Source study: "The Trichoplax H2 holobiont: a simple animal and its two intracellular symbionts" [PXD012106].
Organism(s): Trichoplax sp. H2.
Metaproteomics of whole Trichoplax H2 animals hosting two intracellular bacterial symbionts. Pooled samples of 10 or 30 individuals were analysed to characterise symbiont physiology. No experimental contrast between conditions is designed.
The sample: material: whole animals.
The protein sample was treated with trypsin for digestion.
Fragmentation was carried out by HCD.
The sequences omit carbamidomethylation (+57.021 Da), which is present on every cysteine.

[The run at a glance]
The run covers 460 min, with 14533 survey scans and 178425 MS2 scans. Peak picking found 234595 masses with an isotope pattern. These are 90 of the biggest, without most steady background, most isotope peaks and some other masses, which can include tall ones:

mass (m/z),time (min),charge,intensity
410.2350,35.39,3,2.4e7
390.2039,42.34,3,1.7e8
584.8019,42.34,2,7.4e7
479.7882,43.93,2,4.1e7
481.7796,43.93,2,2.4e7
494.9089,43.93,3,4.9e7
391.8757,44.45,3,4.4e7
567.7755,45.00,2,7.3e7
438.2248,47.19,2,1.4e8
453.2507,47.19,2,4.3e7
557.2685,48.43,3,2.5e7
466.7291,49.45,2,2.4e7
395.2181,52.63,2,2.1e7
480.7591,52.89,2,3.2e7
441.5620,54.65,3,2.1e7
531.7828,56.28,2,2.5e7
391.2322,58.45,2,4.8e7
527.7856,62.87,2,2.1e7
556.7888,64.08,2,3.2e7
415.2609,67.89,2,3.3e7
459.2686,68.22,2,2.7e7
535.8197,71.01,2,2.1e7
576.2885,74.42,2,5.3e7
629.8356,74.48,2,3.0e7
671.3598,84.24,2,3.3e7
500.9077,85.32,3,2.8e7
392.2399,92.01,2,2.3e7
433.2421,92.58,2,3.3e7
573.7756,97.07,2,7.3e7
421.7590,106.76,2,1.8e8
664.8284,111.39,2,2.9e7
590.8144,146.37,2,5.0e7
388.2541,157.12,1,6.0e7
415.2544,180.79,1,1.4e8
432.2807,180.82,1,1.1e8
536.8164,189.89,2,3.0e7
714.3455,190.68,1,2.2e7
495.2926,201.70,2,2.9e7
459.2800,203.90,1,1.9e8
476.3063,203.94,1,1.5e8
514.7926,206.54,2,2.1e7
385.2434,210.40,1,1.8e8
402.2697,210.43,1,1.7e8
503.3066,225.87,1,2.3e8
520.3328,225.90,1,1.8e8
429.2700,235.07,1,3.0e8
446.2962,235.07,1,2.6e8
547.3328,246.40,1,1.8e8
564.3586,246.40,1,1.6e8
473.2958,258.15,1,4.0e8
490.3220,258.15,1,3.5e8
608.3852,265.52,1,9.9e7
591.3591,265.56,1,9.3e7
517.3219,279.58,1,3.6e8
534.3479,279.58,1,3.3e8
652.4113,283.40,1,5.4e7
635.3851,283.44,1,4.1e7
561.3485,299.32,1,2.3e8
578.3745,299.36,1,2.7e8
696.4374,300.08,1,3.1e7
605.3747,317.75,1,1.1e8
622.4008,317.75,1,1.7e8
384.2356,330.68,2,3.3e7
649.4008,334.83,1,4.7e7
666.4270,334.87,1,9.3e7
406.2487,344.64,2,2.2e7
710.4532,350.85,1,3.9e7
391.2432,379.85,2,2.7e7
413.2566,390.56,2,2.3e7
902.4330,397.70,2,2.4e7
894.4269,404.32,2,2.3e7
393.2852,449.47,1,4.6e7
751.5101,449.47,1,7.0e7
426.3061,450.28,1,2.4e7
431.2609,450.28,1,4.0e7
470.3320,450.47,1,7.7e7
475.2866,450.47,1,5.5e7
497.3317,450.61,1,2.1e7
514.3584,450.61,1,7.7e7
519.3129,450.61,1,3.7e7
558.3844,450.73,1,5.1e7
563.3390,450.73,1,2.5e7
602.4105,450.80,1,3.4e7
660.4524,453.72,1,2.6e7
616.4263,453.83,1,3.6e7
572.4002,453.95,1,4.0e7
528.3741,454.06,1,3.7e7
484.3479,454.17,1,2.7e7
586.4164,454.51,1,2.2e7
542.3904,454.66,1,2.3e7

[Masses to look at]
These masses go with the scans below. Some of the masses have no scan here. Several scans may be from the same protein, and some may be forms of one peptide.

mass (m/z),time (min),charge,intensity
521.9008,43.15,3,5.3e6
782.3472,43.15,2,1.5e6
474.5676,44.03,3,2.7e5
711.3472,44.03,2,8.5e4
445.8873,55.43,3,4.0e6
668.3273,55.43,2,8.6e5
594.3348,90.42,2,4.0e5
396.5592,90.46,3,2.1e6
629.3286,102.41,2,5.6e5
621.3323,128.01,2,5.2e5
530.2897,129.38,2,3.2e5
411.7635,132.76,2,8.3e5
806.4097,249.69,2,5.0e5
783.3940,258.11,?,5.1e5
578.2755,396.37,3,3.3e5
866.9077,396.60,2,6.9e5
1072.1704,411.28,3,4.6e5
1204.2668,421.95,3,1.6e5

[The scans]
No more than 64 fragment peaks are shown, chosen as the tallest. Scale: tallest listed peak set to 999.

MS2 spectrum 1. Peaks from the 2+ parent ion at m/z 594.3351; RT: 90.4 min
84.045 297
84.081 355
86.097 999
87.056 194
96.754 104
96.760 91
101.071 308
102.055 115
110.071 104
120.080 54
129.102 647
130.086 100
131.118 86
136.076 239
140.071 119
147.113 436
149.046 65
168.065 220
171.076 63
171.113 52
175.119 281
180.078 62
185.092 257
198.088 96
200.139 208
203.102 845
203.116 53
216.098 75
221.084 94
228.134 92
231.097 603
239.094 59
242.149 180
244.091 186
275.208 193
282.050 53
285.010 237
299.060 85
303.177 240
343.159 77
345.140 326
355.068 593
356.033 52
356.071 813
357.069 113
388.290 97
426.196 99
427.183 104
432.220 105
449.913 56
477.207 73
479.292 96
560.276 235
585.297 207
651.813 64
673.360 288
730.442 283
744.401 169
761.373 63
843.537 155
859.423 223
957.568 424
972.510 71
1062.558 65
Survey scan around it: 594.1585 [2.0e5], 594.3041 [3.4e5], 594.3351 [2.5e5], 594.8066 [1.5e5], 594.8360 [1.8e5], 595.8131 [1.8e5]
Assignments: 147.113: y1, 275.208: y2, 388.290: y3, 730.442: y6, 843.537: y7, 957.568: y8, 479.292: y8^2, 231.097: b2, 345.140: b3, 129.102: y1-H2O, 130.086: y1-NH3, 203.102: a2, 343.159: internal NLD, 84.045: E-H2O immonium, 84.081: K-NH3 immonium, 86.097: L/I immonium, 87.056: N immonium, 101.071: Q immonium, 102.055: E immonium
Candidate peptides: {"TENLDQVLKK": "very strong, 99%"}

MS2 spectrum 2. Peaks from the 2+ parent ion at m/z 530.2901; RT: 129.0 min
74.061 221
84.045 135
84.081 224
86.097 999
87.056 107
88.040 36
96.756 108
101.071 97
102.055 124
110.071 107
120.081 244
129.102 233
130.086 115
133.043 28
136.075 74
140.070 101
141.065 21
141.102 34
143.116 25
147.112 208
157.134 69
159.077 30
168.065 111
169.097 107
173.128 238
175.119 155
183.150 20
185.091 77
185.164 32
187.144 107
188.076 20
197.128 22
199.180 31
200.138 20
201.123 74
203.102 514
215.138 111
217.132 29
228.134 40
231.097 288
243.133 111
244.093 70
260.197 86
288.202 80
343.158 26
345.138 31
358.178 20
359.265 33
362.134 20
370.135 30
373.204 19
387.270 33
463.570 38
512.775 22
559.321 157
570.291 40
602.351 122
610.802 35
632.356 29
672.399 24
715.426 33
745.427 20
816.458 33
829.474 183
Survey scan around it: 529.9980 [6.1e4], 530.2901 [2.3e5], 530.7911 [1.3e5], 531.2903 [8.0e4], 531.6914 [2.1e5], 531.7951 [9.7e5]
Compared with scan 1, this peptide measures about 128.09 Da lighter. Recurring here: scan 1's b2, b3 and y1. Shifted by that mass: that scan's y3 to 260.197 (y2 here), y6 to 602.351 (y5 here), y8 to 829.474 (y7 here).
Assignments: 147.112: y1, 260.197: y2, 359.265: y3, 602.351: y5, 715.426: y6, 829.474: y7, 231.097: b2, 345.138: b3, 129.102: y1-H2O, 130.086: y1-NH3, 74.061: a1, 203.102: a2, 200.138: internal NL-CO, 228.134: internal NL, 244.093: internal EN, 343.158: internal NLD, 84.045: E-H2O immonium, 84.081: K-NH3 immonium, 86.097: L/I immonium, 87.056: N immonium, 88.040: D immonium, 101.071: Q immonium, 102.055: E immonium
Candidate peptides: {"TENLDQVLK": "very strong, 99%"}

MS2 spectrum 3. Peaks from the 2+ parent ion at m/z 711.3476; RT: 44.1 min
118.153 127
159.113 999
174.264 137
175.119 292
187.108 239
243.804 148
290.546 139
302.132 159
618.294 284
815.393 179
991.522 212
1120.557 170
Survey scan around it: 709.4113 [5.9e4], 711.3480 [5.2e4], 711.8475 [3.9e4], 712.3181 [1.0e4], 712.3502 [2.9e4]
Assignments: 175.119: y1, 991.522: y9, 1120.557: y10, 618.294: y11^2, 187.108: b2, 302.132: b3, 159.113: a2
Candidate peptides: {"SVDEGTNSDTLKR": "strong, 90%"}

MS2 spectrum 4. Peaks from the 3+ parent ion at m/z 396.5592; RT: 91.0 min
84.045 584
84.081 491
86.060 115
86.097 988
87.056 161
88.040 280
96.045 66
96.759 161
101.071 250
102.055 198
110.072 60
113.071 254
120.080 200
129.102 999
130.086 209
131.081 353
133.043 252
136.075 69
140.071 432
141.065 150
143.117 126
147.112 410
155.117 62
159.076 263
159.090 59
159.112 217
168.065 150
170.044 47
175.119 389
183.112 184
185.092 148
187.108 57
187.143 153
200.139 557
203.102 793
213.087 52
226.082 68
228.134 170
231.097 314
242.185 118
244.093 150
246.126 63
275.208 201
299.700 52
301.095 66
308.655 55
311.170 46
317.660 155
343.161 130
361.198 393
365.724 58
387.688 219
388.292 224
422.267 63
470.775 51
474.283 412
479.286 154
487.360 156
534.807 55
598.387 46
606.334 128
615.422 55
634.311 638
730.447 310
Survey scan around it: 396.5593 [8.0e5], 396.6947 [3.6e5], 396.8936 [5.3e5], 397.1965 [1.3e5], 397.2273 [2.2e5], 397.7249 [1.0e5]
Same neutral mass as scan 1, at another charge. Shared peaks include scan 1's b2, y1, y2, y3, y6 and y8^2.
Assignments: 147.112: y1, 275.208: y2, 388.292: y3, 487.360: y4, 615.422: y5, 730.447: y6, 365.724: y6^2, 422.267: y7^2, 479.286: y8^2, 231.097: b2, 129.102: y1-H2O, 130.086: y1-NH3, 598.387: y5-NH3, 299.700: y5-NH3^2, 470.775: y8-NH3^2, 534.807: y9-H2O^2, 213.087: b2-H2O, 203.102: a2, 343.161: internal NLD, 84.045: E-H2O immonium, 84.081: K-NH3 immonium, 86.097: L/I immonium, 87.056: N immonium, 88.040: D immonium, 101.071: Q immonium, 102.055: E immonium
Candidate peptides: {"TENLDQVLKK": "very strong, 99%"}

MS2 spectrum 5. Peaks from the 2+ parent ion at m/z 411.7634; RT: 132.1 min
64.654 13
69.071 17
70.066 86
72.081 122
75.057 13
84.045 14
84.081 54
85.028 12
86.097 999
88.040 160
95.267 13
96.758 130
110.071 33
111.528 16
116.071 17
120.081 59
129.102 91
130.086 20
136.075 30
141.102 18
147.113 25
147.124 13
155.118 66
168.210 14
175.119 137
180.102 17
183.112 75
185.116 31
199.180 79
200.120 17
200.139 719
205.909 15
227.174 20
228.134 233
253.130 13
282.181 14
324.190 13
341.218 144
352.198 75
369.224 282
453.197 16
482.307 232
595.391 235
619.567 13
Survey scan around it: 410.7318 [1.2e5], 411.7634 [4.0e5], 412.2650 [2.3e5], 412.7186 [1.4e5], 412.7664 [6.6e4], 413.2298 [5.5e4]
Assignments: 175.119: y1, 369.224: y3, 482.307: y4, 595.391: y5, 228.134: b2, 341.218: b3, 352.198: y3-NH3, 324.190: b3-NH3, 200.139: a2, 199.180: internal LI-CO, 227.174: internal LI, 70.066: P immonium, 86.097: L/I immonium
Candidate peptides: {"NLIIPPR": "strong, 95%"}

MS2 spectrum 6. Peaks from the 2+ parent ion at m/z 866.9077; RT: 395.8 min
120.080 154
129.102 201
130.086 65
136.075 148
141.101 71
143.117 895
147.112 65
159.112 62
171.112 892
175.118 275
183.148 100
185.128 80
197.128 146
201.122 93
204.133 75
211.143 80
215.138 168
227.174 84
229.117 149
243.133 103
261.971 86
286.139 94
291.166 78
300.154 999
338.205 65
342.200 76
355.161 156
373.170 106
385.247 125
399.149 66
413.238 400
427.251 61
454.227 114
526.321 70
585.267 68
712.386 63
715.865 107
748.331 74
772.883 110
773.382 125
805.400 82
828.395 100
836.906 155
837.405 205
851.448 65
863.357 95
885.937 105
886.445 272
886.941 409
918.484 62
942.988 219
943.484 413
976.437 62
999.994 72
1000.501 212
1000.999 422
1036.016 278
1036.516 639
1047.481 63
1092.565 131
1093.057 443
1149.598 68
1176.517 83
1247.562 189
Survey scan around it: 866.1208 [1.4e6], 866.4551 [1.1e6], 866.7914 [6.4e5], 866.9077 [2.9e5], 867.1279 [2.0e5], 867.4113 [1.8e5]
Assignments: 147.112: y1, 204.133: y2, 291.166: y3, 454.227: y4, 585.267: y5, 748.331: y6, 863.357: y7, 976.437: y8, 1047.481: y9, 1176.517: y10, 1247.562: y11, 171.112: b2, 286.139: b3, 373.170: b4, 129.102: y1-H2O, 130.086: y1-NH3, 355.161: b4-H2O, 143.117: a2, 136.075: Y immonium
Candidate peptides: {"GLDSIAEAIDYMYSGK": "very strong, 99%"}
Probable second peptide in the scan: AVEILADIVQNPLLGEAEMERER, 3+, precursor 865.79. Ions: 175.118: y1, 300.154: b3, 413.238: b4, 526.321: b5, 712.386: b7

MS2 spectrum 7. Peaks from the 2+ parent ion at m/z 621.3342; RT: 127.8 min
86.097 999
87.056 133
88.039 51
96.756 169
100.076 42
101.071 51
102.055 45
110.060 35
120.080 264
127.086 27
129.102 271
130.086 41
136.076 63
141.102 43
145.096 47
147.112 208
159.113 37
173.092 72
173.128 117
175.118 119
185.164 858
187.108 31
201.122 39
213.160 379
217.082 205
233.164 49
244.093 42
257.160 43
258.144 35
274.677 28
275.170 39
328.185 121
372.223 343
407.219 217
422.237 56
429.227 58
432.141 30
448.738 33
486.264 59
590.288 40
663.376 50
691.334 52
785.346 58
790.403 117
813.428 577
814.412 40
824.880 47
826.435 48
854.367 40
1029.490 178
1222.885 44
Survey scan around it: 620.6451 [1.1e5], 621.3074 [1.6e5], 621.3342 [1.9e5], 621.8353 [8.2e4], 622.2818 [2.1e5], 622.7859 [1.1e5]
Assignments: 147.112: y1, 275.170: y3, 372.223: y4, 486.264: y5, 813.428: y8, 407.219: y8^2, 1029.490: y10, 213.160: b2, 328.185: b3, 429.227: b4, 129.102: y1-H2O, 130.086: y1-NH3, 201.122: y2-NH3, 257.160: y3-H2O, 258.144: y3-NH3, 448.738: y9-H2O^2, 185.164: a2, 217.082: internal DT, 86.097: L/I immonium, 87.056: N immonium, 88.039: D immonium
Candidate peptides: {"IVDTPMVNPGAK": "very strong, 99%"}

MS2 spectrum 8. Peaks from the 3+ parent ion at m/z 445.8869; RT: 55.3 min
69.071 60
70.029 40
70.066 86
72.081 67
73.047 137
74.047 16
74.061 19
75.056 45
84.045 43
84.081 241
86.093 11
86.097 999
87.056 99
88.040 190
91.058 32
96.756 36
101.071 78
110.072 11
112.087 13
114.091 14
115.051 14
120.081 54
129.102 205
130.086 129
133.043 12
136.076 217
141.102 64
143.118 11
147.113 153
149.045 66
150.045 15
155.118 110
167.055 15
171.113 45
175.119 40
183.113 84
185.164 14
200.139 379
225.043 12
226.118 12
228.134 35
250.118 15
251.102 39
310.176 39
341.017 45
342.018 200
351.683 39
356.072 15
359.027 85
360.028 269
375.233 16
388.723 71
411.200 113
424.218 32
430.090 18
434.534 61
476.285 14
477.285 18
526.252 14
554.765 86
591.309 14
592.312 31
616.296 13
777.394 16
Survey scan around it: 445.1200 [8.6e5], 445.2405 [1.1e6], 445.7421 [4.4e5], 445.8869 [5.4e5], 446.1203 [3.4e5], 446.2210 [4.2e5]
Assignments: 147.113: y1, 74.061: y1^2, 310.176: y2, 424.218: y3, 388.723: y6^2, 526.252: y8^2, 554.765: y9^2, 228.134: b2, 129.102: y1-H2O, 130.086: y1-NH3, 87.056: a1, 200.139: a2, 143.118: internal IG-CO, 171.113: internal IG, 70.066: P immonium, 72.081: V immonium, 84.081: K-NH3 immonium, 86.097: L/I immonium, 88.040: D immonium, 112.087: R-NH3 immonium, 133.043: C(cam) immonium, 136.076: Y immonium
Candidate peptides: {"NIGCDRPVNYK": "very strong, 99%"}

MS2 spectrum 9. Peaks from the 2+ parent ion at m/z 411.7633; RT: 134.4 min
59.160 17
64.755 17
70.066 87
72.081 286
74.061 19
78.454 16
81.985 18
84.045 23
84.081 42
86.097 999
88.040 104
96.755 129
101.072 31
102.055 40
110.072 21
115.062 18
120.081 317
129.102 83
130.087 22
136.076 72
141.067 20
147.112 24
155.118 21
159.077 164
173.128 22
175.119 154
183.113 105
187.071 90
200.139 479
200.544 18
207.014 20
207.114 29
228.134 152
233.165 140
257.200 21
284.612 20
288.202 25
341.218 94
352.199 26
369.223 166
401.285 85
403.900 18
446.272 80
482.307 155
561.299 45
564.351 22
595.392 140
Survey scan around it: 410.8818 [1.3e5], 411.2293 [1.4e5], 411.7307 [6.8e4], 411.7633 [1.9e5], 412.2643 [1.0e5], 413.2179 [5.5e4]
The same precursor as scan 5, but 2 min later. The peaks in common include that scan's b2, b3, y1, y3, y4 and y5.
Assignments: 175.119: y1, 369.223: y3, 482.307: y4, 595.392: y5, 228.134: b2, 341.218: b3, 352.199: y3-NH3, 200.139: a2, 70.066: P immonium, 86.097: L/I immonium
Candidate peptides: {"NLIIPPR": "strong, 95%"}

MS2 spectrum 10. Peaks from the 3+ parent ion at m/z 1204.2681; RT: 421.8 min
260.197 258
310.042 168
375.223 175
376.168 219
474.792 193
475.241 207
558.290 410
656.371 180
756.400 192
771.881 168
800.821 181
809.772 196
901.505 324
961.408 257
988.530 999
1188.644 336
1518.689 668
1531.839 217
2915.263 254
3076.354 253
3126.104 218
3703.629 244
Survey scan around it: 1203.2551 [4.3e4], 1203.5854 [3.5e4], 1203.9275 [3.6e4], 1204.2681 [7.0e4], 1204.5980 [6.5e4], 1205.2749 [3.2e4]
Assignments: 260.197: y2, 375.223: y3, 901.505: y8, 988.530: y9, 1188.644: y11, 558.290: b5, 1518.689: b13, 376.168: internal PFM
Candidate peptides: {"EAFPIPSCNPEYIPFMVSGLTASISLDQLGDLK via the M+1 peak": "weak, 60%"}

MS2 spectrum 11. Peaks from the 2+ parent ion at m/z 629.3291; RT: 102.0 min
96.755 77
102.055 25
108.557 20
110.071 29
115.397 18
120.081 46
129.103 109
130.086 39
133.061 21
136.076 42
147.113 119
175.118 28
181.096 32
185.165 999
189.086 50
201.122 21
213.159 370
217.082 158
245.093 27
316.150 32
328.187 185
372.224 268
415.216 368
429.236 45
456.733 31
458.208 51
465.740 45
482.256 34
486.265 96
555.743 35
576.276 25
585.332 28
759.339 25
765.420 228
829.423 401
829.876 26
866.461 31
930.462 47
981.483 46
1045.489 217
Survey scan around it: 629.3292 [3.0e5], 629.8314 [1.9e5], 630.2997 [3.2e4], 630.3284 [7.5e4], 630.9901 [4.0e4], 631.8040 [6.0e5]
Relative to scan 7, this peptide measures about 15.99 Da heavier. The peaks in common include scan 7's b2, b3, b4, y1, y4 and y5. Moved by the same mass, divided by the ion's charge: that scan's y8 to 829.423, y8^2 to 415.216, y10 to 1045.489.
Assignments: 147.113: y1, 372.224: y4, 486.265: y5, 585.332: y6, 829.423: y8, 415.216: y8^2, 930.462: y9, 465.740: y9^2, 1045.489: y10, 213.159: b2, 328.187: b3, 429.236: b4, 129.103: y1-H2O, 130.086: y1-NH3, 201.122: y2-NH3, 765.420: y8-CH4SO, 456.733: y9-H2O^2, 185.165: a2, 189.086: internal DT-CO, 217.082: internal DT, 245.093: internal PM(+15.99), 316.150: internal VDT, 458.208: internal PM(+15.99)VN
Candidate peptides: {"IVDTPM(+15.99)VNPGAK": "very strong, 99%"}

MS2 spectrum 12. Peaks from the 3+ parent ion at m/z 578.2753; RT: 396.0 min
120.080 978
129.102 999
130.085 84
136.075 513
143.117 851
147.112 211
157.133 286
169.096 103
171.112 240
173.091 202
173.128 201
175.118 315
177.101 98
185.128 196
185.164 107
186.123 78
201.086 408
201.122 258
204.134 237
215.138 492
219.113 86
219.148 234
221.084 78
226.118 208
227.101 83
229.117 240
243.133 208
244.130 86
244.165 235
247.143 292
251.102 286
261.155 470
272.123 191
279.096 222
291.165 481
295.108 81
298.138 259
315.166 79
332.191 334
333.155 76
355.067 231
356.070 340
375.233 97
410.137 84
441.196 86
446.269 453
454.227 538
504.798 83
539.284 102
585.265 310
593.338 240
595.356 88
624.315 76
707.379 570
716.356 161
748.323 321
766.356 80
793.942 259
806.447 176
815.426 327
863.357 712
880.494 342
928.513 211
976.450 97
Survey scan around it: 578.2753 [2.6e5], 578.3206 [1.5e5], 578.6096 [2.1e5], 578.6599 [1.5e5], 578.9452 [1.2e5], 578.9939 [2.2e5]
The same neutral mass as scan 6, at another charge and at about the same time. Recurring here: scan 6's b2, y1, y2, y3, y4, y5, y6 and y7.
Assignments: 147.112: y1, 204.134: y2, 291.165: y3, 454.227: y4, 585.265: y5, 748.323: y6, 863.357: y7, 171.112: b2, 129.102: y1-H2O, 130.085: y1-NH3, 186.123: y2-H2O, 539.284: b6-H2O, 143.117: a2, 272.123: internal AEA, 410.137: internal DYM, 136.075: Y immonium
Candidate peptides: {"GLDSIAEAIDYMYSGK": "very strong, 99%"}

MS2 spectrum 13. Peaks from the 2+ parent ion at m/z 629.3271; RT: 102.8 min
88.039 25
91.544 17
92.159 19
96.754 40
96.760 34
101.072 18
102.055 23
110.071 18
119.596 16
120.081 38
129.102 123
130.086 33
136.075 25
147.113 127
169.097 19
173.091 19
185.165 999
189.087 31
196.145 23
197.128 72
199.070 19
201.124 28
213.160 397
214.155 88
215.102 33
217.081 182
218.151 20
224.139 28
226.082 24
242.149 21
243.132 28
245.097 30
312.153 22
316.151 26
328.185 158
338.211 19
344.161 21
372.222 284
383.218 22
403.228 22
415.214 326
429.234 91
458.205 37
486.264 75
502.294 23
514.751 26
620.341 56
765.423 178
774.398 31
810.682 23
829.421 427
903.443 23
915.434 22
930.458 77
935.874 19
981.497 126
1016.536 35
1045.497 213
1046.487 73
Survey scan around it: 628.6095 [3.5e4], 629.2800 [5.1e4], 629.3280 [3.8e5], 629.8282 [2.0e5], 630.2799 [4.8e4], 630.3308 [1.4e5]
The same precursor as scan 11. Shared peaks include scan 11's b4, y1, y4, y5, y8, y8^2, y9 and y10.
Assignments: 147.113: y1, 218.151: y2, 372.222: y4, 486.264: y5, 829.421: y8, 415.214: y8^2, 930.458: y9, 1045.497: y10, 213.160: b2, 328.185: b3, 429.234: b4, 129.102: y1-H2O, 130.086: y1-NH3, 201.124: y2-NH3, 765.423: y8-CH4SO, 383.218: y8-CH4SO^2, 981.497: y10-CH4SO, 185.165: a2, 189.087: internal DT-CO, 199.070: internal DT-H2O, 215.102: internal VD, 217.081: internal DT, 245.097: internal PM(+15.99), 316.151: internal VDT, 344.161: internal PM(+15.99)V, 458.205: internal PM(+15.99)VN, 88.039: D immonium
Candidate peptides: {"IVDTPM(+15.99)VNPGAK": "very strong, 99%"}

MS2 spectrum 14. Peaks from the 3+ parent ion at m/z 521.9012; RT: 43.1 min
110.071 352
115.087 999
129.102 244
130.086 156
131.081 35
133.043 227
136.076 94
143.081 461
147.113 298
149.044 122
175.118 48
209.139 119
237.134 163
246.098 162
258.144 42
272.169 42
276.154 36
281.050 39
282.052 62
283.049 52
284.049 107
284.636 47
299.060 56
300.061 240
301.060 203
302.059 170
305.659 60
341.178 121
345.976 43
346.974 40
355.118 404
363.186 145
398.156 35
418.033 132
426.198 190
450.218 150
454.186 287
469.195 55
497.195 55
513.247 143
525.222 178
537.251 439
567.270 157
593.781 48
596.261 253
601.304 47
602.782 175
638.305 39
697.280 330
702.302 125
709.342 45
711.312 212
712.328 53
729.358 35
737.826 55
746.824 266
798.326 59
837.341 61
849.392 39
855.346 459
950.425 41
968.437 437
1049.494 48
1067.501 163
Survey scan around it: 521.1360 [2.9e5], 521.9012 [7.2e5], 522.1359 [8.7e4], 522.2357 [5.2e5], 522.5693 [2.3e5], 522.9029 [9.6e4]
Assignments: 147.113: y1, 276.154: y2, 363.186: y3, 450.218: y4, 537.251: y5, 697.280: y6, 798.326: y7, 855.346: y8, 968.437: y9, 1067.501: y10, 602.782: y11^2, 711.312: y13^2, 746.824: y14^2, 143.081: b2, 497.195: b5, 596.261: b6, 709.342: b7, 129.102: y1-H2O, 130.086: y1-NH3, 258.144: y2-H2O, 837.341: y8-H2O, 950.425: y9-H2O, 1049.494: y10-H2O, 593.781: y11-H2O^2, 702.302: y13-H2O^2, 737.826: y14-H2O^2, 849.392: b9-H2O, 115.087: a2, 469.195: a5, 209.139: internal HV-CO, 237.134: internal HV, 355.118: internal GCH, 454.186: internal GCHV, 110.071: H immonium, 133.043: C(cam) immonium
Candidate peptides: {"AAGCHVIGTCSSSEK": "very strong, 99%"}

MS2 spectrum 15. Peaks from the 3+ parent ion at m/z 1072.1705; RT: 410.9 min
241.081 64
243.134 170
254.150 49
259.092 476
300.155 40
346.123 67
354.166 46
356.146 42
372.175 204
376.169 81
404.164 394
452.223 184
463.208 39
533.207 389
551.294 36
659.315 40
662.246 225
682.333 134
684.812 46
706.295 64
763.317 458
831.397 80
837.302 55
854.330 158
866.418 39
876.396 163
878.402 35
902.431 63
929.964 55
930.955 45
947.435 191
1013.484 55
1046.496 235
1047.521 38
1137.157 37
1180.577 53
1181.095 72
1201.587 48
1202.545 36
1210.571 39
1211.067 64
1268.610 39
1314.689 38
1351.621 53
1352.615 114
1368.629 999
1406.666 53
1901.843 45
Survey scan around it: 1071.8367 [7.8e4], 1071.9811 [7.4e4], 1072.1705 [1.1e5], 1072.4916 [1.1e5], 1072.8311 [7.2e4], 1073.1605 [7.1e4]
Assignments: 463.208: y3, 706.295: y5, 763.317: y6, 876.396: y7, 947.435: y8, 1046.496: y9, 1180.577: y22^2, 854.330: b7, 1351.621: b12, 837.302: b7-NH3, 300.155: internal IGE, 1352.615: b12 M+1
Candidate peptides: {"YFNGDEQPPFGVGFEAIGEIVALGNECQR via the M+1 peak": "strong, 90%"}

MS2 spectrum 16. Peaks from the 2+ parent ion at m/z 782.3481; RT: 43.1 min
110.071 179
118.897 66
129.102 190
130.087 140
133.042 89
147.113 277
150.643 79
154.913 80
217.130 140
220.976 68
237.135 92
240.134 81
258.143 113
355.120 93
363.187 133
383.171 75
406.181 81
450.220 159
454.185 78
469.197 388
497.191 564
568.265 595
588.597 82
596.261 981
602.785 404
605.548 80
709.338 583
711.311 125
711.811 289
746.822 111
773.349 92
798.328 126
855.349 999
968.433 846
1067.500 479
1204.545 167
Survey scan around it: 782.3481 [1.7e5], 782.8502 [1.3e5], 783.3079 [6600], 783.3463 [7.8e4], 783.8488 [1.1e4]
The same neutral mass as scan 14, at another charge and at about the same time. Shared peaks include scan 14's y4, y7, y8, y9, y10, y11^2, y13^2 and y14^2.
Assignments: 147.113: y1, 363.187: y3, 450.220: y4, 798.328: y7, 855.349: y8, 968.433: y9, 1067.500: y10, 602.785: y11^2, 711.311: y13^2, 746.822: y14^2, 497.191: b5, 596.261: b6, 709.338: b7, 129.102: y1-H2O, 130.087: y1-NH3, 258.143: y2-H2O, 469.197: a5, 568.265: a6, 773.349: parent-H2O^2, 237.135: internal HV, 355.120: internal GCH, 454.185: internal GCHV, 110.071: H immonium, 133.042: C(cam) immonium
Candidate peptides: {"AAGCHVIGTCSSSEK": "very strong, 99%"}

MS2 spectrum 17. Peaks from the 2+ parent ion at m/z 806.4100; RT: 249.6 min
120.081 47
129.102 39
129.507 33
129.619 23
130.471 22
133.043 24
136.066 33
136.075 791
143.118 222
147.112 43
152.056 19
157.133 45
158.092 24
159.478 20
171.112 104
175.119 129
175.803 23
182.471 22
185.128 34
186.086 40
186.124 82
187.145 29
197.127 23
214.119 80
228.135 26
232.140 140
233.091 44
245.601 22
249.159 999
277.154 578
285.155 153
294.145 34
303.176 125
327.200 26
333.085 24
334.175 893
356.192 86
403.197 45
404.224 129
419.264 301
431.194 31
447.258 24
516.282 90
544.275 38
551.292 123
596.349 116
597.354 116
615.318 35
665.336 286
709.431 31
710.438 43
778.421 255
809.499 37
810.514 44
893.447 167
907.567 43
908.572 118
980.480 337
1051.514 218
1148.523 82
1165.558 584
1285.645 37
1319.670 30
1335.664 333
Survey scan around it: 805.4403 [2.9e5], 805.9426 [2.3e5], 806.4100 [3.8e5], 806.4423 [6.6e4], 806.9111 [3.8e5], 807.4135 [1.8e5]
Assignments: 175.119: y1, 232.140: y2, 303.176: y3, 404.224: y4, 551.292: y5, 665.336: y6, 778.421: y7, 893.447: y8, 980.480: y9, 1051.514: y10, 1165.558: y11, 1335.664: y13, 277.154: b2, 334.175: b3, 447.258: b4, 158.092: y1-NH3, 1148.523: y11-NH3, 544.275: b5-NH3, 615.318: b6-NH3, 249.159: a2, 419.264: a4, 143.118: internal LG-CO, 171.112: internal LG, 186.086: internal NA, 228.135: internal IN, 285.155: internal GIN, 356.192: internal GINA, 120.081: F immonium, 136.075: Y immonium
Candidate peptides: {"YLGINASDINFTAGR": "very strong, 99%"}

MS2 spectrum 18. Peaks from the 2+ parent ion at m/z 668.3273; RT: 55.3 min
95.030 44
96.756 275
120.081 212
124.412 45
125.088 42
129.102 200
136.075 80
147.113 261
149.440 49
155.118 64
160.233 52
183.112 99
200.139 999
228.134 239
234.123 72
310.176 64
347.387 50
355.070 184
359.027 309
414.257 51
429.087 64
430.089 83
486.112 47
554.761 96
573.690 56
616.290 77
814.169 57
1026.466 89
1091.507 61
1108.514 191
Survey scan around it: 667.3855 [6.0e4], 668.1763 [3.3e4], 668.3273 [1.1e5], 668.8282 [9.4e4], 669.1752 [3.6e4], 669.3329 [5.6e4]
Same neutral mass as scan 8, at another charge and at about the same time. Shared peaks include that scan's b2, y1, y2 and y9^2.
Assignments: 147.113: y1, 310.176: y2, 1108.514: y9, 554.761: y9^2, 228.134: b2, 1026.466: b9, 129.102: y1-H2O, 200.139: a2, 136.075: Y immonium
Candidate peptides: {"NIGCDRPVNYK": "strong, 90%"}

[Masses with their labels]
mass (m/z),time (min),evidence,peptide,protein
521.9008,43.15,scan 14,AAGCHVIGTCSSSEK,15-oxoprostaglandin 13-reductase (B3RL05)
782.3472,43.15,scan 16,AAGCHVIGTCSSSEK,15-oxoprostaglandin 13-reductase (B3RL05)
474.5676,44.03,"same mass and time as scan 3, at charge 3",SVDEGTNSDTLKR,Cell division control protein 73 C-terminal domain-containing protein (B3RNI8)
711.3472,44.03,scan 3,SVDEGTNSDTLKR,Cell division control protein 73 C-terminal domain-containing protein (B3RNI8)
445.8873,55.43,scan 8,NIGCDRPVNYK,15-oxoprostaglandin 13-reductase (B3RL05)
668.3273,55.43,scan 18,NIGCDRPVNYK,15-oxoprostaglandin 13-reductase (B3RL05)
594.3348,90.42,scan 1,TENLDQVLKK,15-oxoprostaglandin 13-reductase (B3RL05)
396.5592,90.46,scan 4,TENLDQVLKK,15-oxoprostaglandin 13-reductase (B3RL05)
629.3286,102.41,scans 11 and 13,IVDTPM(+15.99)VNPGAK,15-oxoprostaglandin 13-reductase (B3RL05)
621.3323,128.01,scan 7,IVDTPMVNPGAK,15-oxoprostaglandin 13-reductase (B3RL05)
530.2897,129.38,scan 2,TENLDQVLK,15-oxoprostaglandin 13-reductase (B3RL05)
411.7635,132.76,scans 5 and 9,NLIIPPR,15-oxoprostaglandin 13-reductase (B3RL05)
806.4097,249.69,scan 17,YLGINASDINFTAGR,15-oxoprostaglandin 13-reductase (B3RL05)
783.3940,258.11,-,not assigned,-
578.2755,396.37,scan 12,GLDSIAEAIDYMYSGK,15-oxoprostaglandin 13-reductase (B3RL05)
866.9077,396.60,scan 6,GLDSIAEAIDYMYSGK,15-oxoprostaglandin 13-reductase (B3RL05)
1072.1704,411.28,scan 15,YFNGDEQPPFGVGFEAIGEIVALGNECQR via the M+1 peak,15-oxoprostaglandin 13-reductase (B3RL05)
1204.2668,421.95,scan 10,EAFPIPSCNPEYIPFMVSGLTASISLDQLGDLK via the M+1 peak (uncertain),"15-oxoprostaglandin 13-reductase (B3RL05), if the peptide is right"

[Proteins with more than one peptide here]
- Scans 1, 2, 4, 5, 6, 7, 8, 9, 11, 12, 13, 14, 15, 16, 17 and 18: 9 peptides of 15-oxoprostaglandin 13-reductase (TRIADDRAFT_19171, B3RL05, Trichoplax adhaerens). These scans cover residues 27-38, 46-89, 171-185, 191-211, 262-268 and 318-333 of its 349 residues. Scan 10 may belong here too.